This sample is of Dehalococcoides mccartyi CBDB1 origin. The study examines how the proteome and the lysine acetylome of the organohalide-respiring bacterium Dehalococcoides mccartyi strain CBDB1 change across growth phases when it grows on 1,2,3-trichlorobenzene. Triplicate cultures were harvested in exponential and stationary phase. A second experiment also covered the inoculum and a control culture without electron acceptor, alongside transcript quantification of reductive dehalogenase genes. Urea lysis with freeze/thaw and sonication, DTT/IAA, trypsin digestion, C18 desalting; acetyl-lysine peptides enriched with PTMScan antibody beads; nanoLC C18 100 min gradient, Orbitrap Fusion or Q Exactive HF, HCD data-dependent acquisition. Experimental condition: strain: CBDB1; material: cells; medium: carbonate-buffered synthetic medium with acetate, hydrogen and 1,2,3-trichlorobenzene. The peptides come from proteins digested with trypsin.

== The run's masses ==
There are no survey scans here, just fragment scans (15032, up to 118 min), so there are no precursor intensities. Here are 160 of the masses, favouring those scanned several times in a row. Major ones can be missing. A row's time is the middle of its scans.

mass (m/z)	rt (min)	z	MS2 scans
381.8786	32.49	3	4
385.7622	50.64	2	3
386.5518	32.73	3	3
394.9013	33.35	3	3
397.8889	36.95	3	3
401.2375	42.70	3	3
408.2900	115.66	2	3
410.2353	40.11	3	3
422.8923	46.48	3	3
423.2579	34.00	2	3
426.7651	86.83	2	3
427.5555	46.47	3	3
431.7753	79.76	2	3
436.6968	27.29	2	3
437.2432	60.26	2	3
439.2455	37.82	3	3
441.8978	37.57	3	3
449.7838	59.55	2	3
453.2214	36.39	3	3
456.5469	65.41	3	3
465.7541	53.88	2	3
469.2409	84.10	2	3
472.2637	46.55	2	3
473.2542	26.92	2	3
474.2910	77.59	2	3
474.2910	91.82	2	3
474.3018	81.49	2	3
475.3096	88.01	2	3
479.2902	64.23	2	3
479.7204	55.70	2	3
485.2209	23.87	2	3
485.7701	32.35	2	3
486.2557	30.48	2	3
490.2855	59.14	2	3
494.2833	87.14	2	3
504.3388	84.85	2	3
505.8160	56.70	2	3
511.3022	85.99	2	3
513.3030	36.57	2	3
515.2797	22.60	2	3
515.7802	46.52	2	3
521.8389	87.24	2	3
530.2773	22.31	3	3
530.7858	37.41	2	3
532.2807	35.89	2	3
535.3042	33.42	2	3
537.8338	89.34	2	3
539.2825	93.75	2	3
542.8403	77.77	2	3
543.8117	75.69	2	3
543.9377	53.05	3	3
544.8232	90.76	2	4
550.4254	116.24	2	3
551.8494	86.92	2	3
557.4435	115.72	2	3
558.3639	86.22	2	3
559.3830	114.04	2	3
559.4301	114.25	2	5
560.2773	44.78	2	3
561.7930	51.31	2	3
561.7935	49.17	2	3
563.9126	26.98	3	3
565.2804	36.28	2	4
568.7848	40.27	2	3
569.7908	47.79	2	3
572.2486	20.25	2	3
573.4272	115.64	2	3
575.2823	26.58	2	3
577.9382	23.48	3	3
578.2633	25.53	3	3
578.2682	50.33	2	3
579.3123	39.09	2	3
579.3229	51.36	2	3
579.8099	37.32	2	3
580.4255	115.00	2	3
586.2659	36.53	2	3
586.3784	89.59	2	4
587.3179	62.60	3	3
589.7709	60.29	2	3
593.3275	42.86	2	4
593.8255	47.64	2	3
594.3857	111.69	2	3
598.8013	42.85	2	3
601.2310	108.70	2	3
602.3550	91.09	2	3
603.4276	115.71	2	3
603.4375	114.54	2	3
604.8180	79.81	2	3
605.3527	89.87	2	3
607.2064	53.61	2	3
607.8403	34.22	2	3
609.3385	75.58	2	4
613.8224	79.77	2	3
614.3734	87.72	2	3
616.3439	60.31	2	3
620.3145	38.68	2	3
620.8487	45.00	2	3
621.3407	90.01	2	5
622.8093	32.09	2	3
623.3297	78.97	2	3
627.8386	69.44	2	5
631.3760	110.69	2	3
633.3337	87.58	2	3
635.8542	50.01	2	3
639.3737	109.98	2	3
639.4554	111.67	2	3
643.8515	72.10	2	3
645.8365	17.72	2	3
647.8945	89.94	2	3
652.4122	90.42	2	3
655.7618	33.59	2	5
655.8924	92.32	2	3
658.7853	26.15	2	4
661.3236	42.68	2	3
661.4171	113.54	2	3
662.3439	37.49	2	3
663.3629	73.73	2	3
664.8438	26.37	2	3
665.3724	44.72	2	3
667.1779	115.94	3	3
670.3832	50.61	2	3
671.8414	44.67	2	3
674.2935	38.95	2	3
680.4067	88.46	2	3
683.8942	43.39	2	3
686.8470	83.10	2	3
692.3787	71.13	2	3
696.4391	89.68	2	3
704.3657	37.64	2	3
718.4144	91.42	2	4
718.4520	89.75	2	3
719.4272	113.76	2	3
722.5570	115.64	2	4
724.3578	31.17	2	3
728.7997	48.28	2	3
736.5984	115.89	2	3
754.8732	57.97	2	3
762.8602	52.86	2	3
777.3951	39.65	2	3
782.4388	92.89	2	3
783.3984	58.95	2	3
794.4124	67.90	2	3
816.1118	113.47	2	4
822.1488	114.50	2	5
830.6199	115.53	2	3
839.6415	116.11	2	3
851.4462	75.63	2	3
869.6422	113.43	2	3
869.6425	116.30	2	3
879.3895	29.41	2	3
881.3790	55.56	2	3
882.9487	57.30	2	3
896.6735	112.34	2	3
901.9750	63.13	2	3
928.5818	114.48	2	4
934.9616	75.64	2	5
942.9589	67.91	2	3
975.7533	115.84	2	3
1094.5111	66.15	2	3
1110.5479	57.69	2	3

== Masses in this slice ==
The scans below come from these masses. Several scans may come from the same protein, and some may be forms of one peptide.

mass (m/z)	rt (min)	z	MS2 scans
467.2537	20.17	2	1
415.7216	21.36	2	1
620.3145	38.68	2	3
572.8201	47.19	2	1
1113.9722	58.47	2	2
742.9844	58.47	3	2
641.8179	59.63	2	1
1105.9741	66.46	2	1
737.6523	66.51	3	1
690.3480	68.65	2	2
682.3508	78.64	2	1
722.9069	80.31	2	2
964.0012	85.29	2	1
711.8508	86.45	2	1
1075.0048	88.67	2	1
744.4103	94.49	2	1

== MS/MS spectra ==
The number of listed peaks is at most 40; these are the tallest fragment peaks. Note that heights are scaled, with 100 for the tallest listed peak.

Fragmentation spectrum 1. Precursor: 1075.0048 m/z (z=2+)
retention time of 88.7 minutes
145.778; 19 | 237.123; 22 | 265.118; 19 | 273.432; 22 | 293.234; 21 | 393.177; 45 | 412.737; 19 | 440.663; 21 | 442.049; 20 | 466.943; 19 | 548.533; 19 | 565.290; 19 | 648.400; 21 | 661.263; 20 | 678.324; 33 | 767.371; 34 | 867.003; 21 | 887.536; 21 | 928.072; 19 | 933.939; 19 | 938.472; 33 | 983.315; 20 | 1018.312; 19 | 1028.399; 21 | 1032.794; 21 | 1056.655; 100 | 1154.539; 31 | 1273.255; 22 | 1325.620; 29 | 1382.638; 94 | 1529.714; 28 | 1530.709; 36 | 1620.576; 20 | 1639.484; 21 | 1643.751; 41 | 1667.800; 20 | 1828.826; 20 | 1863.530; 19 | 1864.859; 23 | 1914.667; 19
Peptide: TYQLNFGGNTDFLNM(ox)LER
Assignment confidence: almost certain, 99%
Also possible: none
From: Myo-inositol-1-phosphate synthase family protein (cbdbA943, A0A916NZD4)
Ions assigned:
- y5, 678.324
- y7, 938.472
- y9, 1154.539
- y11, 1325.620
- y12, 1382.638
- y13, 1529.714
- y14, 1643.751
- b2, 265.118
- b3, 393.177
- b6, 767.371
- y16-H2O++, 933.939
- b16-NH3, 1828.826
- a2, 237.123
- y13 iso1, 1530.709

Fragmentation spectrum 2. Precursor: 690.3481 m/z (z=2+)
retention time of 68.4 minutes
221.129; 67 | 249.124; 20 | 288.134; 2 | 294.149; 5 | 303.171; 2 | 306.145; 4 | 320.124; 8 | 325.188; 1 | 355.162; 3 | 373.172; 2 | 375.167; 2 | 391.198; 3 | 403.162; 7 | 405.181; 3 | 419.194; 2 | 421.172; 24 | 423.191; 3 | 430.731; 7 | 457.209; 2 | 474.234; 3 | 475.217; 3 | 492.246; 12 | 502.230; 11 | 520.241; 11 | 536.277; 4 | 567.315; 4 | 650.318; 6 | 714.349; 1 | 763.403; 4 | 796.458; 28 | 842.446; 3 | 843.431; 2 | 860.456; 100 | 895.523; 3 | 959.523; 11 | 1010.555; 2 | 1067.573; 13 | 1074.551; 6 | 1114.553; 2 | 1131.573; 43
Peptide: TFGDVPLNLEM(ox)K
Assignment confidence: almost certain, 99%
Also possible: none
From: Myo-inositol-1-phosphate synthase family protein (cbdbA943, A0A916NZD4)
Ions assigned:
- y2, 294.149
- y3, 423.191
- y4, 536.277
- y5, 650.318
- y6, 763.403
- y7, 860.456
- y7++, 430.731
- y8, 959.523
- y9, 1074.551
- y10, 1131.573
- b2, 249.124
- b3, 306.145
- b4, 421.172
- b5, 520.241
- y3-H2O, 405.181
- y7-CH4SO, 796.458
- y7-H2O, 842.446
- y7-NH3, 843.431
- y8-CH4SO, 895.523
- y9-CH4SO, 1010.555
- y10-CH4SO, 1067.573
- y10-NH3, 1114.553
- b3-H2O, 288.134
- b4-H2O, 403.162
- b5-H2O, 502.230
- a2, 221.129
- a5, 492.246
- int(FGD), 320.124
- int(PLN), 325.188
- int(FGDV), 419.194
- int(PLNLE), 567.315
- int(PLNLEM(ox)), 714.349

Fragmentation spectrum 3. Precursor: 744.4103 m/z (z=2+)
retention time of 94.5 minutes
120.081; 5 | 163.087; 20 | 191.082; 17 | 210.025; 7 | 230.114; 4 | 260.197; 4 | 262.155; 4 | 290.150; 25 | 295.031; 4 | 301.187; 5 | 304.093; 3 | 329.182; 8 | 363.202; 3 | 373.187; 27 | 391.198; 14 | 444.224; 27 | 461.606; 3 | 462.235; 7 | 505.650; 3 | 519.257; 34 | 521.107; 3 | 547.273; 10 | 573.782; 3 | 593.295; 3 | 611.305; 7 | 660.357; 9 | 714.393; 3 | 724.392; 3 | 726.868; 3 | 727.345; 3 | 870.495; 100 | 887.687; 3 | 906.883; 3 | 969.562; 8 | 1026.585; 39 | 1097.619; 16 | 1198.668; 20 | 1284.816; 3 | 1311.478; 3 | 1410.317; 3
Peptide: (carb)-FVTAGVPIIGDDIK
Assignment confidence: highly likely, 90%
Also possible: none
From: Myo-inositol-1-phosphate synthase family protein (cbdbA943, A0A916NZD4)
Ions assigned:
- y2, 260.197
- y5, 547.273
- y6, 660.357
- y8, 870.495
- y9, 969.562
- y10, 1026.585
- y11, 1097.619
- y12, 1198.668
- b1, 191.082
- b2, 290.150
- b3, 391.198
- b4, 462.235
- b5, 519.257
- b3-H2O, 373.187
- b4-H2O, 444.224
- a1, 163.087
- a2, 262.155
- a3, 363.202
- int(TAG), 230.114
- int(VTAG), 329.182
- int(PIIGDD), 611.305
- F immonium, 120.081

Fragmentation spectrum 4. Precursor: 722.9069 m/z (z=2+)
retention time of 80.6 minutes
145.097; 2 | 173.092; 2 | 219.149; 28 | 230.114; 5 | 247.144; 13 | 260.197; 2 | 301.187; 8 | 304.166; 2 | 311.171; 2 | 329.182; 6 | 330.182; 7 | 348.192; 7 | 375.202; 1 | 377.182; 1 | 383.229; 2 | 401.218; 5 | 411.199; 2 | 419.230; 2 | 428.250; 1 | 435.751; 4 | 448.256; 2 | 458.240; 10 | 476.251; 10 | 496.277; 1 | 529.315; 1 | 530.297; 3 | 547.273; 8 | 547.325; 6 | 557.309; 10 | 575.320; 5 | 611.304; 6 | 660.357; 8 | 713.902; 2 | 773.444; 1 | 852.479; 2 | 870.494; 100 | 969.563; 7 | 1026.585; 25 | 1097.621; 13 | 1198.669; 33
Against scan 3, this peptide measures about 43.01 Da lighter. Recurring here: that scan's y2, y5, y6, y8, y9, y10, y11 and y12. Shifted by that mass: scan 3's b2 to 247.144, b3 to 348.192, b4 to 419.230, b5 to 476.251.
Peptide: FVTAGVPIIGDDIK
Assignment confidence: almost certain, 99%
Also possible: none
From: Myo-inositol-1-phosphate synthase family protein (cbdbA943, A0A916NZD4)
Ions assigned:
- y2, 260.197
- y5, 547.273
- y6, 660.357
- y7, 773.444
- y8, 870.494
- y8++, 435.751
- y9, 969.563
- y10, 1026.585
- y11, 1097.621
- y12, 1198.669
- b2, 247.144
- b3, 348.192
- b4, 419.230
- b5, 476.251
- b6, 575.320
- y8-H2O, 852.479
- b3-H2O, 330.182
- b4-H2O, 401.218
- b5-H2O, 458.240
- b6-H2O, 557.309
- a2, 219.149
- a5, 448.256
- a6, 547.325
- p-H2O++, 713.902
- int(TA-CO), 145.097
- int(TA), 173.092
- int(TAG), 230.114
- int(VTAG), 329.182
- int(PIIGD), 496.277
- int(PIIGDD), 611.304

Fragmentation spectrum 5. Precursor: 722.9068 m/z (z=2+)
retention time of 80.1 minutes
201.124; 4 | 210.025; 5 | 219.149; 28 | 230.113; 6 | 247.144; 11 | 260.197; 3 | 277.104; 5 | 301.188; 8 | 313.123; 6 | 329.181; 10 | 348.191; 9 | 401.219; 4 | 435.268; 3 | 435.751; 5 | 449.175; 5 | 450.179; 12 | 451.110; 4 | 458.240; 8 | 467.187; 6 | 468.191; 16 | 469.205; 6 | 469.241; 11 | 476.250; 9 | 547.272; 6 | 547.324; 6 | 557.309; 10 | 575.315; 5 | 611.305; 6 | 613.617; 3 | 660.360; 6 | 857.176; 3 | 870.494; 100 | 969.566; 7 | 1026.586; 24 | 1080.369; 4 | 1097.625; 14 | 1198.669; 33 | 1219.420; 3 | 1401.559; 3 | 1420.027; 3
Same precursor as scan 4. Recurring here: that scan's y5, y6, y8, y8++, y9, y10, y11 and y12.
Peptide: FVTAGVPIIGDDIK
Assignment confidence: almost certain, 99%
Also possible: none
From: Myo-inositol-1-phosphate synthase family protein (cbdbA943, A0A916NZD4)
Ions assigned:
- y2, 260.197
- y5, 547.272
- y6, 660.360
- y8, 870.494
- y8++, 435.751
- y9, 969.566
- y10, 1026.586
- y11, 1097.625
- y12, 1198.669
- b2, 247.144
- b3, 348.191
- b5, 476.250
- b6, 575.315
- b4-H2O, 401.219
- b5-H2O, 458.240
- b6-H2O, 557.309
- a2, 219.149
- a6, 547.324
- int(VT), 201.124
- int(TAG), 230.113
- int(VTAG), 329.181
- int(PIIGDD), 611.305

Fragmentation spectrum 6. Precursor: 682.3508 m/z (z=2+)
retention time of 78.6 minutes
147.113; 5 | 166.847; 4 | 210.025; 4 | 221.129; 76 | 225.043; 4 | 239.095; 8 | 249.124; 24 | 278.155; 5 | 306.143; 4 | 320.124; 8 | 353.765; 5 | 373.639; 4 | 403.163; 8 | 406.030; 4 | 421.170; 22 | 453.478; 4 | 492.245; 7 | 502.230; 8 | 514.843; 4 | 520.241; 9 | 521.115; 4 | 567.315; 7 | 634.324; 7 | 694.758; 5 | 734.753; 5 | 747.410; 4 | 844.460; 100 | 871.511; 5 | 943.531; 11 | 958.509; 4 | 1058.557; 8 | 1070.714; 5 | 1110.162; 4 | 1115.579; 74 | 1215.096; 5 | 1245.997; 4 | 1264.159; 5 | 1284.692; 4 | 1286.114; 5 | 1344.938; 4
Compared with scan 2, this peptide measures about 15.99 Da lighter. The peaks in common include scan 2's b2, b3, b4 and b5. Moved by the same mass: that scan's y2 to 278.155, y5 to 634.324, y6 to 747.410, y7 to 844.460, y8 to 943.531.
Peptide: TFGDVPLNLEMK
Assignment confidence: almost certain, 99%
Also possible: none
From: Myo-inositol-1-phosphate synthase family protein (cbdbA943, A0A916NZD4)
Ions assigned:
- y1, 147.113
- y2, 278.155
- y5, 634.324
- y6, 747.410
- y7, 844.460
- y8, 943.531
- y9, 1058.557
- y10, 1115.579
- b2, 249.124
- b3, 306.143
- b4, 421.170
- b5, 520.241
- b4-H2O, 403.163
- b5-H2O, 502.230
- a2, 221.129
- a5, 492.245
- int(FGD), 320.124
- int(PLNLE), 567.315

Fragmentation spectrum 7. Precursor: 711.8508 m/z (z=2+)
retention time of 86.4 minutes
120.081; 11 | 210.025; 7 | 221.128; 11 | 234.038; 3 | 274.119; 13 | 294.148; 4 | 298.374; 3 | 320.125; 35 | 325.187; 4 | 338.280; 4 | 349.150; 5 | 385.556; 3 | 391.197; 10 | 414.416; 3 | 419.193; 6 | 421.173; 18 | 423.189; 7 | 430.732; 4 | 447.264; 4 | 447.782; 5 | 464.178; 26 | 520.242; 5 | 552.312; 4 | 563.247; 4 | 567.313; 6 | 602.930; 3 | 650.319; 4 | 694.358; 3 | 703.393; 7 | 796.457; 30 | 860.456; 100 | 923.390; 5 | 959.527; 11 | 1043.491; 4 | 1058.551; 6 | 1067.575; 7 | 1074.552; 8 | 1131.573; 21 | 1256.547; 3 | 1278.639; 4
Against scan 2, this peptide measures about 43.01 Da heavier. The peaks in common include scan 2's y2, y3, y5, y7, y7++, y8, y9 and y10. Moved by the same mass: scan 2's b3 to 349.150, b4 to 464.178, b5 to 563.247.
Peptide: (carb)-TFGDVPLNLEM(ox)K
Assignment confidence: highly likely, 90%
Also possible: none
From: Myo-inositol-1-phosphate synthase family protein (cbdbA943, A0A916NZD4)
Ions assigned:
- y2, 294.148
- y3, 423.189
- y5, 650.319
- y7, 860.456
- y7++, 430.732
- y8, 959.527
- y9, 1074.552
- y10, 1131.573
- y11, 1278.639
- b3, 349.150
- b4, 464.178
- b5, 563.247
- y7-CH4SO, 796.457
- y10-CH4SO, 1067.575
- b2-H2O, 274.119
- int(FGD), 320.125
- int(PLN), 325.187
- int(FGDV), 419.193
- int(PLNLE), 567.313
- F immonium, 120.081

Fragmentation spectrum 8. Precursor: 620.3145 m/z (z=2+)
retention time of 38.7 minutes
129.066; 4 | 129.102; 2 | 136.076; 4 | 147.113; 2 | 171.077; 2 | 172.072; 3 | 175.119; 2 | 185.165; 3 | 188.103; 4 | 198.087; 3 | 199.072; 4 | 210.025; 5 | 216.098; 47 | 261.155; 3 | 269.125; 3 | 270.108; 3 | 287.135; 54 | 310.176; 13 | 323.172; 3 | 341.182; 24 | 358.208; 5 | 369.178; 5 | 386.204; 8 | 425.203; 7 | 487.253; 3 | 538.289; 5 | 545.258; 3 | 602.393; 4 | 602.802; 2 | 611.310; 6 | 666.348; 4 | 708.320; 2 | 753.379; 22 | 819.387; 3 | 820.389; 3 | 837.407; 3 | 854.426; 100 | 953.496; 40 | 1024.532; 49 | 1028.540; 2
Peptide: TNAVTSQLDYK
Assignment confidence: almost certain, 99%
Also possible: none
From: Myo-inositol-1-phosphate synthase family protein (cbdbA943, A0A916NZD4)
Ions assigned:
- y1, 147.113
- y2, 310.176
- y3, 425.203
- y4, 538.289
- y5, 666.348
- y6, 753.379
- y7, 854.426
- y8, 953.496
- y9, 1024.532
- b2, 216.098
- b3, 287.135
- b4, 386.204
- b5, 487.253
- y1-H2O, 129.102
- y7-NH3, 837.407
- b2-H2O, 198.087
- b2-NH3, 199.072
- b3-H2O, 269.125
- b3-NH3, 270.108
- b4-NH3, 369.178
- a2, 188.103
- a4, 358.208
- p-H2O++, 611.310
- Y immonium, 136.076

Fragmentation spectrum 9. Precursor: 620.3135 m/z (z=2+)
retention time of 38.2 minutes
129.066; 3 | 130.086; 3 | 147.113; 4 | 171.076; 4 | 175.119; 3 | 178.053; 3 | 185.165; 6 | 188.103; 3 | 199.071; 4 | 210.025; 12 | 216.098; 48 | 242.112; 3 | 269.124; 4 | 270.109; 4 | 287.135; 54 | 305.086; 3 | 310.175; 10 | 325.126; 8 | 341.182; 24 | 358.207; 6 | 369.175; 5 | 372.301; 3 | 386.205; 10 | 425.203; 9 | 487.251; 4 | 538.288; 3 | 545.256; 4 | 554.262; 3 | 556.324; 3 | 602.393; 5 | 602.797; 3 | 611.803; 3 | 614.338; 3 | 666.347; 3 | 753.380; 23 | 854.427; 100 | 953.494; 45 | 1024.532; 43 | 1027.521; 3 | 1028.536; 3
Same precursor as scan 8. The peaks in common include that scan's y2, y3, y4, y5, y6, y7, y8 and y9.
Peptide: TNAVTSQLDYK
Assignment confidence: almost certain, 99%
Also possible: none
From: Myo-inositol-1-phosphate synthase family protein (cbdbA943, A0A916NZD4)
Ions assigned:
- y1, 147.113
- y2, 310.175
- y3, 425.203
- y4, 538.288
- y5, 666.347
- y6, 753.380
- y7, 854.427
- y8, 953.494
- y9, 1024.532
- b2, 216.098
- b3, 287.135
- b4, 386.205
- b5, 487.251
- y1-NH3, 130.086
- b2-NH3, 199.071
- b3-H2O, 269.124
- b3-NH3, 270.109
- b4-NH3, 369.175
- a2, 188.103
- a4, 358.207
- p-NH3++, 611.803

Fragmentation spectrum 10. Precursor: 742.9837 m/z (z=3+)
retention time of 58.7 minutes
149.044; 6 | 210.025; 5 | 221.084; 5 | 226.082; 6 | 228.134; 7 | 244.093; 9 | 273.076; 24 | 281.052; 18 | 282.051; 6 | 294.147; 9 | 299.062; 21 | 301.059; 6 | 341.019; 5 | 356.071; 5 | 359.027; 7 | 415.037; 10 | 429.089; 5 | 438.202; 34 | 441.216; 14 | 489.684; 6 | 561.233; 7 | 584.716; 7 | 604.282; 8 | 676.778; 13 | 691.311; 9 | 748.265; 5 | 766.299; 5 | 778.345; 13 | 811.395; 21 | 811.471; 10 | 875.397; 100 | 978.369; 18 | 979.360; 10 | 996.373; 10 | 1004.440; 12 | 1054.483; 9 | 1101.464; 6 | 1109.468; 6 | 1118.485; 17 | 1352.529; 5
Peptide: LAM(diox)DNGMSGSLNEPSSYFM(ox)K
Assignment confidence: less likely, 20%
Also possible: LAMDNGM(diox)SGSLNEPSSYFM(ox)K (less likely, 20%); something unlisted (about even, 60%)
Positional isomers that this scan does not fully resolve.
From: Myo-inositol-1-phosphate synthase family protein (cbdbA943, A0A916NZD4), if the peptide is right
Ions assigned under the best match:
- y2, 294.147
- y3, 441.216
- y4, 604.282
- y5, 691.311
- y6, 778.345
- y7, 875.397
- y7++, 438.202
- y8, 1004.440
- y9, 1118.485
- b10, 996.373
- b11, 1109.468
- y7-CH4SO, 811.395
- y9-CH4SO, 1054.483
- y9-NH3, 1101.464
- b7-NH3, 748.265
- b10-H2O, 978.369
- b10-NH3, 979.360
- int(NE-H2O), 226.082
- int(LN), 228.134
- int(NE), 244.093

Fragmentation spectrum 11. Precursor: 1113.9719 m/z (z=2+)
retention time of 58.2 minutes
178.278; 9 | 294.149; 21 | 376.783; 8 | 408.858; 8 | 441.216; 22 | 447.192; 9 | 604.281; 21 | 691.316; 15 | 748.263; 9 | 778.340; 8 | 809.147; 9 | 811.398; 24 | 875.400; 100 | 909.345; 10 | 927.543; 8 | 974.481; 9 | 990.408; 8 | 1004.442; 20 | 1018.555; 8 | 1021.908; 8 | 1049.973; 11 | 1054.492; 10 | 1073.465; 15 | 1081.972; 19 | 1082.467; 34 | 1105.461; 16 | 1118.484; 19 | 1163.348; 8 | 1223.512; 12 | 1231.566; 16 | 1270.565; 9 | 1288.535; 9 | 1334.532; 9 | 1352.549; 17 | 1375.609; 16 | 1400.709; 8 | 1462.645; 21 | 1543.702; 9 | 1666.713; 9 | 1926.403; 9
Peptide: LAM(diox)DNGMSGSLNEPSSYFM(ox)K
Assignment confidence: about even, 60%
Also possible: LAMDNGM(diox)SGSLNEPSSYFM(ox)K (less likely, 30%); something unlisted (less likely, 10%)
Positional isomers that this scan does not fully resolve.
From: Myo-inositol-1-phosphate synthase family protein (cbdbA943, A0A916NZD4)
Ions assigned under the best match:
- y2, 294.149
- y3, 441.216
- y4, 604.281
- y5, 691.316
- y6, 778.340
- y7, 875.400
- y8, 1004.442
- y9, 1118.484
- y10, 1231.566
- y12, 1375.609
- y13, 1462.645
- y18++, 1021.908
- b9, 909.345
- b12, 1223.512
- b13, 1352.549
- y7-CH4SO, 811.398
- y9-CH4SO, 1054.492
- b7-NH3, 748.263
- b13-H2O, 1334.532
- p-CH4SO++, 1081.972
- p-NH3++, 1105.461
- p-CH4SO++ iso1, 1082.467

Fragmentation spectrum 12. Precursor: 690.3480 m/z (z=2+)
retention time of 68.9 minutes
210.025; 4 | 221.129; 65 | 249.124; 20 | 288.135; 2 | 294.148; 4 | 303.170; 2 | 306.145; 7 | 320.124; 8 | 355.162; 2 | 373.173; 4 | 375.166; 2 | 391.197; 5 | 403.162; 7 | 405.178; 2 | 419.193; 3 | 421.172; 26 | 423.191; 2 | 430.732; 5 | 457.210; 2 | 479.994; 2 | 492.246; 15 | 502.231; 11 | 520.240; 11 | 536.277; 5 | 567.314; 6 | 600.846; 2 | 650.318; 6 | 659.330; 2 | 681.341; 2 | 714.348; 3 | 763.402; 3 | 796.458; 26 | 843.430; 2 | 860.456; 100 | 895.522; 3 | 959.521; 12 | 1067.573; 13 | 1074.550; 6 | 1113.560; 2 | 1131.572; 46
The same precursor as scan 2. The peaks in common include scan 2's y4, y5, y6, y7, y7++, y8, y9 and y10.
Peptide: TFGDVPLNLEM(ox)K
Assignment confidence: almost certain, 99%
Also possible: none
From: Myo-inositol-1-phosphate synthase family protein (cbdbA943, A0A916NZD4)
Ions assigned:
- y2, 294.148
- y3, 423.191
- y4, 536.277
- y5, 650.318
- y6, 763.402
- y7, 860.456
- y7++, 430.732
- y8, 959.521
- y9, 1074.550
- y10, 1131.572
- b2, 249.124
- b3, 306.145
- b4, 421.172
- b5, 520.240
- y3-H2O, 405.178
- y7-CH4SO, 796.458
- y7-NH3, 843.430
- y8-CH4SO, 895.522
- y10-CH4SO, 1067.573
- y10-H2O, 1113.560
- b3-H2O, 288.135
- b4-H2O, 403.162
- b5-H2O, 502.231
- a2, 221.129
- a5, 492.246
- p-H2O++, 681.341
- int(FGD), 320.124
- int(FGDV), 419.193
- int(PLNLE), 567.314
- int(PLNLEM(ox)), 714.348

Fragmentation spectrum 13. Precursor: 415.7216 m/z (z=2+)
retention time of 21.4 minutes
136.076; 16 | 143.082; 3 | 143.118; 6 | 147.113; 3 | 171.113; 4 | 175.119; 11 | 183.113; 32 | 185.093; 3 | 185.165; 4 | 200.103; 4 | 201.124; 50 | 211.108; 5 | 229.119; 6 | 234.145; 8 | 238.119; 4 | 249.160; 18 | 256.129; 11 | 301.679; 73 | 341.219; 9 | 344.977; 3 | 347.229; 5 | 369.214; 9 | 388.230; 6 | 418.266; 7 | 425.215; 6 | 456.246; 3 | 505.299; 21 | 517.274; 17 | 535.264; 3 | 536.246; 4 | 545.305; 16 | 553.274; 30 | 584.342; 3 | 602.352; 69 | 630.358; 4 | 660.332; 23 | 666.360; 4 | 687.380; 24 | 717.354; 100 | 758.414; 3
Peptide: IGDEQIR
Assignment confidence: highly likely, 95%
Also possible: none
From: DNA repair protein RecN (recN, A0A916KMM6)
Ions assigned:
- y1, 175.119
- y4, 545.305
- y5, 660.332
- y6, 717.354
- b2, 171.113
- a2, 143.118
Likely also present: AAGLEVNR [z=2] - b2 143.082, b3 200.103, y3 388.230, y4 517.274, y5 630.358, y6 687.380, y7 758.414

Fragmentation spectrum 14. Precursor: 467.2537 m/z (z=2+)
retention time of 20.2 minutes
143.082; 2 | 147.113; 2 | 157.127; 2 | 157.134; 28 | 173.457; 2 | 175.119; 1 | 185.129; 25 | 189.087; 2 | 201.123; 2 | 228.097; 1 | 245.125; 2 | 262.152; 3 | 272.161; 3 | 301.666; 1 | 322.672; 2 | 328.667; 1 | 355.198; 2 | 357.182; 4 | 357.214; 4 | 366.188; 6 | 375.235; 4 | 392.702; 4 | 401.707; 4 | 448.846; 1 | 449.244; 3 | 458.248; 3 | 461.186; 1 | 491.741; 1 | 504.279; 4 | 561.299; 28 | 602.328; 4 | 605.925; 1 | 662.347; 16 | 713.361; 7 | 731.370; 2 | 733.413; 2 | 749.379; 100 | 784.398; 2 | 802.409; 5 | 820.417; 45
Peptide: IASTGEISR
Assignment confidence: almost certain, 99%
Also possible: none
From: DNA repair protein RecN (recN, A0A916KMM6)
Ions assigned:
- y1, 175.119
- y2, 262.152
- y3, 375.235
- y4, 504.279
- y5, 561.299
- y6, 662.347
- y7, 749.379
- y8, 820.417
- b2, 185.129
- b3, 272.161
- y2-NH3, 245.125
- y6-H2O++, 322.672
- y7-H2O, 731.370
- y7-H2O++, 366.188
- y8-H2O, 802.409
- y8-H2O++, 401.707
- b4-H2O, 355.198
- a2, 157.134
- p-H2O++, 458.248
- int(ST), 189.087
- int(IS), 201.123

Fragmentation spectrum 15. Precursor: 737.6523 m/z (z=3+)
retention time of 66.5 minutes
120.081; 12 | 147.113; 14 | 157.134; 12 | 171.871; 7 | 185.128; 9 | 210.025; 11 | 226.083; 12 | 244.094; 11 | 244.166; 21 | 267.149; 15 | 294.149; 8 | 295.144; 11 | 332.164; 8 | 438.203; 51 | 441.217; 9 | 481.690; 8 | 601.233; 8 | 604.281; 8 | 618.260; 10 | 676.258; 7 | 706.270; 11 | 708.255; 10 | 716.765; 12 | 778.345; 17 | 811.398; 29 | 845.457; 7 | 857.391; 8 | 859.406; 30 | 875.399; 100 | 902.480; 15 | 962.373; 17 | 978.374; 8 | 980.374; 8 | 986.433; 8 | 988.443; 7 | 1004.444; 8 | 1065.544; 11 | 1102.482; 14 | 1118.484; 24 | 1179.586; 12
Peptide: LAM(ox)DNGMSGSLNEPSSYFM(ox)K
Assignment confidence: almost certain, 98%
Also possible: none
From: Myo-inositol-1-phosphate synthase family protein (cbdbA943, A0A916NZD4)
Ions assigned:
- y1, 147.113
- y2, 294.149
- y3, 441.217
- y4, 604.281
- y6, 778.345
- y7, 875.399
- y7++, 438.203
- y8, 1004.444
- y9, 1118.484
- b2, 185.128
- b3, 332.164
- b6, 618.260
- b10, 980.374
- y7-CH4SO, 811.398
- y7-H2O, 857.391
- y8-H2O, 986.433
- b6-NH3, 601.233
- b10-H2O, 962.373
- a2, 157.134
- int(NE-H2O), 226.083
- int(NE), 244.094
- F immonium, 120.081

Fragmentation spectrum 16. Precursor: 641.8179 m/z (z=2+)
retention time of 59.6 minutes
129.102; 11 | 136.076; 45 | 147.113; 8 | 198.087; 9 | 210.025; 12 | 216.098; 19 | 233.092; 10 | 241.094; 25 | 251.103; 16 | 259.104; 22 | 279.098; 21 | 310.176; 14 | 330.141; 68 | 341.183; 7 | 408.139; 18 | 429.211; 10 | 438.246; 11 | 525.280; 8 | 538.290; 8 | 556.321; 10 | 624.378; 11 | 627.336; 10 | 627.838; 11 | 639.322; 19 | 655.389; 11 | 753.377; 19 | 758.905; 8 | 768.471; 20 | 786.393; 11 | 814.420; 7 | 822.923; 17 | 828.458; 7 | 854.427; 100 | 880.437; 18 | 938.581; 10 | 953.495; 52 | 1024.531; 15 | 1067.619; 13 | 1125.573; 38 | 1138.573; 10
Compared with scan 8, the neutral mass is about 43.01 Da heavier. Recurring here: that scan's y1, y2, y4, y6, y7, y8 and y9. Shifted by that mass: scan 8's b2 to 259.104, b3 to 330.141, b4 to 429.211.
Peptide: (carb)-TNAVTSQLDYK
Assignment confidence: highly likely, 90%
Also possible: none
From: Myo-inositol-1-phosphate synthase family protein (cbdbA943, A0A916NZD4)
Ions assigned:
- y1, 147.113
- y2, 310.176
- y4, 538.290
- y6, 753.377
- y7, 854.427
- y8, 953.495
- y9, 1024.531
- y10, 1138.573
- b2, 259.104
- b3, 330.141
- b4, 429.211
- y1-H2O, 129.102
- b2-H2O, 241.094
- int(SQ-H2O), 198.087
- int(SQ), 216.098
- int(DY-CO), 251.103
- int(DY), 279.098
- Y immonium, 136.076

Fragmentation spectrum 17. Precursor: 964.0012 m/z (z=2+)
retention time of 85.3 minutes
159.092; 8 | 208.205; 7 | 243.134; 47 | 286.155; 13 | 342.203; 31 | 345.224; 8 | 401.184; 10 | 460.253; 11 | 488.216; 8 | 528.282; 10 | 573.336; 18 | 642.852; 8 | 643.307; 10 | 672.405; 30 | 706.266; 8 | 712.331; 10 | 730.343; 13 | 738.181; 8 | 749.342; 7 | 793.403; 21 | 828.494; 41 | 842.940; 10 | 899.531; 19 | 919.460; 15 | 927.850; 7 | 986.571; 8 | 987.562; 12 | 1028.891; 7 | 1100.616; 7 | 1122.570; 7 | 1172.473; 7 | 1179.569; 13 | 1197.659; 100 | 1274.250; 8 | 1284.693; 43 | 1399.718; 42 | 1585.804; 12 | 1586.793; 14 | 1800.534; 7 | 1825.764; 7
Peptide: LEVWDSPNSAGVVIDAVR
Assignment confidence: almost certain, 99%
Also possible: none
From: Myo-inositol-1-phosphate synthase family protein (cbdbA943, A0A916NZD4)
Ions assigned:
- y3, 345.224
- y4, 460.253
- y5, 573.336
- y6, 672.405
- y8, 828.494
- y9, 899.531
- y10, 986.571
- y11, 1100.616
- y12, 1197.659
- y13, 1284.693
- y13++, 642.852
- y14, 1399.718
- y15, 1585.804
- y15++, 793.403
- y16++, 842.940
- b2, 243.134
- b3, 342.203
- b4, 528.282
- b5, 643.307
- b6, 730.343
- b6-H2O, 712.331
- int(VW), 286.155
- int(VWD), 401.184
- int(VWDS), 488.216
- W immonium, 159.092

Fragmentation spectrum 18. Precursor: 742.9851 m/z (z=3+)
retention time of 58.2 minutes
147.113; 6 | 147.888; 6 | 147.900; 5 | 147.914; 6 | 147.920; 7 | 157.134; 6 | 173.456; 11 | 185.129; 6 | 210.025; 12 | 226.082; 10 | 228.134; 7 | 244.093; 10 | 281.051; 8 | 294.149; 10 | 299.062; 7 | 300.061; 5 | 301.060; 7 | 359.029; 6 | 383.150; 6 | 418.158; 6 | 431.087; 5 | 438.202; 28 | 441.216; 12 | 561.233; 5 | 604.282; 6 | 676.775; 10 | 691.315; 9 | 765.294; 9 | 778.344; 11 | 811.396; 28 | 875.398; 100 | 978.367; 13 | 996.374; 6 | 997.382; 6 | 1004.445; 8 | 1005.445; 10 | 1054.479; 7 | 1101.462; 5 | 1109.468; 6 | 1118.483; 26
Against scan 15, this peptide measures about 16.00 Da heavier. Recurring here: scan 15's y2, y3, y4, y6, y7, y7++, y8 and y9. Shifted by that mass: scan 15's b10 to 996.374.
Peptide: LAMDNGM(diox)SGSLNEPSSYFM(ox)K
Assignment confidence: about even, 60%
Also possible: LAM(diox)DNGMSGSLNEPSSYFM(ox)K (less likely, 30%); something unlisted (less likely, 10%)
Positional isomers that this scan does not fully resolve.
From: Myo-inositol-1-phosphate synthase family protein (cbdbA943, A0A916NZD4)
Ions assigned under the best match:
- y1, 147.113
- y2, 294.149
- y3, 441.216
- y4, 604.282
- y5, 691.315
- y6, 778.344
- y7, 875.398
- y7++, 438.202
- y8, 1004.445
- y9, 1118.483
- b2, 185.129
- b7, 765.294
- b10, 996.374
- b11, 1109.468
- y7-CH4SO, 811.396
- y9-CH4SO, 1054.479
- y9-NH3, 1101.462
- b10-H2O, 978.367
- a2, 157.134
- int(NE-H2O), 226.082
- int(LN), 228.134
- int(NE), 244.093
- b10 iso1, 997.382

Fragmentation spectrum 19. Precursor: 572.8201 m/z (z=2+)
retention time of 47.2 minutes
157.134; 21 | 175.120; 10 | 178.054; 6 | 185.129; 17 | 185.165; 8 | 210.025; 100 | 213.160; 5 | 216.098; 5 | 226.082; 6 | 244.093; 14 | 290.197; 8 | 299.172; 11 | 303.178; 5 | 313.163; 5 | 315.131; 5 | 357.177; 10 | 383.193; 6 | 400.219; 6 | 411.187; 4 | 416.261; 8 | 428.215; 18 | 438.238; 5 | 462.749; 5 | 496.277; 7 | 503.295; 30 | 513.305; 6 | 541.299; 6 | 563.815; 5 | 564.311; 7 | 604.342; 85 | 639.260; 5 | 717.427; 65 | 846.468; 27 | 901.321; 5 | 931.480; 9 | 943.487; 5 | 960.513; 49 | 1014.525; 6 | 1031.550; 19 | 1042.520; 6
Peptide: LANELTSLQR
Assignment confidence: almost certain, 99%
Also possible: none
From: DNA repair protein RecN (recN, A0A916KMM6)
Ions assigned:
- y1, 175.120
- y2, 303.178
- y3, 416.261
- y4, 503.295
- y5, 604.342
- y6, 717.427
- y7, 846.468
- y8, 960.513
- y9, 1031.550
- b2, 185.129
- b3, 299.172
- b4, 428.215
- b5, 541.299
- y8-NH3, 943.487
- y9-NH3, 1014.525
- b4-NH3, 411.187
- a2, 157.134
- a4, 400.219
- a5, 513.305
- p-H2O++, 563.815
- p-NH3++, 564.311
- int(NE-CO), 216.098
- int(NE-H2O), 226.082
- int(NE), 244.093
- int(ANE), 315.131
- int(NEL), 357.177

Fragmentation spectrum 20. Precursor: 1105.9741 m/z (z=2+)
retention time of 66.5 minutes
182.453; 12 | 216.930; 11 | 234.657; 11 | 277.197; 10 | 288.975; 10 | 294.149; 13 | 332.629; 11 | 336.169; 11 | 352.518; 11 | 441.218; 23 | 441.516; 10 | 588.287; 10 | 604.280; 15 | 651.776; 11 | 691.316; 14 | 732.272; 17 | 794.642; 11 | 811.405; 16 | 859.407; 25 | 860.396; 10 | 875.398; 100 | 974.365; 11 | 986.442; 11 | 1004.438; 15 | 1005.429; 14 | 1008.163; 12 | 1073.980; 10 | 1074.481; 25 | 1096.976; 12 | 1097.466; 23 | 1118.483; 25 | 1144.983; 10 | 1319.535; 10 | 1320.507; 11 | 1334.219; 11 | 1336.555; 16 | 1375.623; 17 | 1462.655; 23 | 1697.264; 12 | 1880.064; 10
Same neutral mass as scan 15, at another charge and at about the same time. A modification may sit on another residue here, which would move the fragments between the two sites. Shared peaks include scan 15's y2, y3, y4, y7, y8 and y9.
Peptide: LAMDNGM(ox)SGSLNEPSSYFM(ox)K
Assignment confidence: about even, 50%
Also possible: LAM(ox)DNGMSGSLNEPSSYFM(ox)K (about even, 40%)
Positional isomers that this scan does not fully resolve.
From: Myo-inositol-1-phosphate synthase family protein (cbdbA943, A0A916NZD4)
Ions assigned under the best match:
- y2, 294.149
- y3, 441.218
- y4, 604.280
- y5, 691.316
- y7, 875.398
- y8, 1004.438
- y9, 1118.483
- y12, 1375.623
- y13, 1462.655
- b13, 1336.555
- y7-CH4SO, 811.405
- b7-NH3, 732.272
- b13-NH3, 1319.535
- p-CH4SO++, 1073.980
- p-H2O++, 1096.976
- p-NH3++, 1097.466
- p-CH4SO++ iso1, 1074.481

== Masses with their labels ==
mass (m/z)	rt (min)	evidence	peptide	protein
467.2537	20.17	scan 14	IASTGEISR	recN
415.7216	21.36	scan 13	IGDEQIR	recN
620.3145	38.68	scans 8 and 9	TNAVTSQLDYK	cbdbA943
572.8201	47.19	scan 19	LANELTSLQR	recN
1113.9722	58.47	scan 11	LAM(diox)DNGMSGSLNEPSSYFM(ox)K (site uncertain)	cbdbA943
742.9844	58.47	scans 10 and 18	LAMDNGM(diox)SGSLNEPSSYFM(ox)K (site uncertain)	cbdbA943
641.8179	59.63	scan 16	(carb)-TNAVTSQLDYK	cbdbA943
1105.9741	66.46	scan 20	LAMDNGM(ox)SGSLNEPSSYFM(ox)K (site uncertain)	cbdbA943
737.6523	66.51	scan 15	LAM(ox)DNGMSGSLNEPSSYFM(ox)K	cbdbA943
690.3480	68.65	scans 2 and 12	TFGDVPLNLEM(ox)K	cbdbA943
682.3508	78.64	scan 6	TFGDVPLNLEMK	cbdbA943
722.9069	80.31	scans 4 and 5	FVTAGVPIIGDDIK	cbdbA943
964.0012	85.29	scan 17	LEVWDSPNSAGVVIDAVR	cbdbA943
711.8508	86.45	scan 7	(carb)-TFGDVPLNLEM(ox)K	cbdbA943
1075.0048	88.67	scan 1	TYQLNFGGNTDFLNM(ox)LER	cbdbA943
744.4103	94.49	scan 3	(carb)-FVTAGVPIIGDDIK	cbdbA943

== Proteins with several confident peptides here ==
- Scans 1, 2, 3, 4, 5, 6, 7, 8, 9, 11, 12, 15, 16, 17, 18 and 20: 6 peptides of Myo-inositol-1-phosphate synthase family protein (cbdbA943, A0A916NZD4). These scans cover residues 174-187, 213-230, 241-251, 282-311 and 315-334 of its 370 residues. Scan 10 may belong here too.
- Scans 13, 14 and 19: 3 peptides of DNA repair protein RecN (recN, A0A916KMM6). These scans cover residues 50-56, 165-174 and 444-452 of its 588 residues.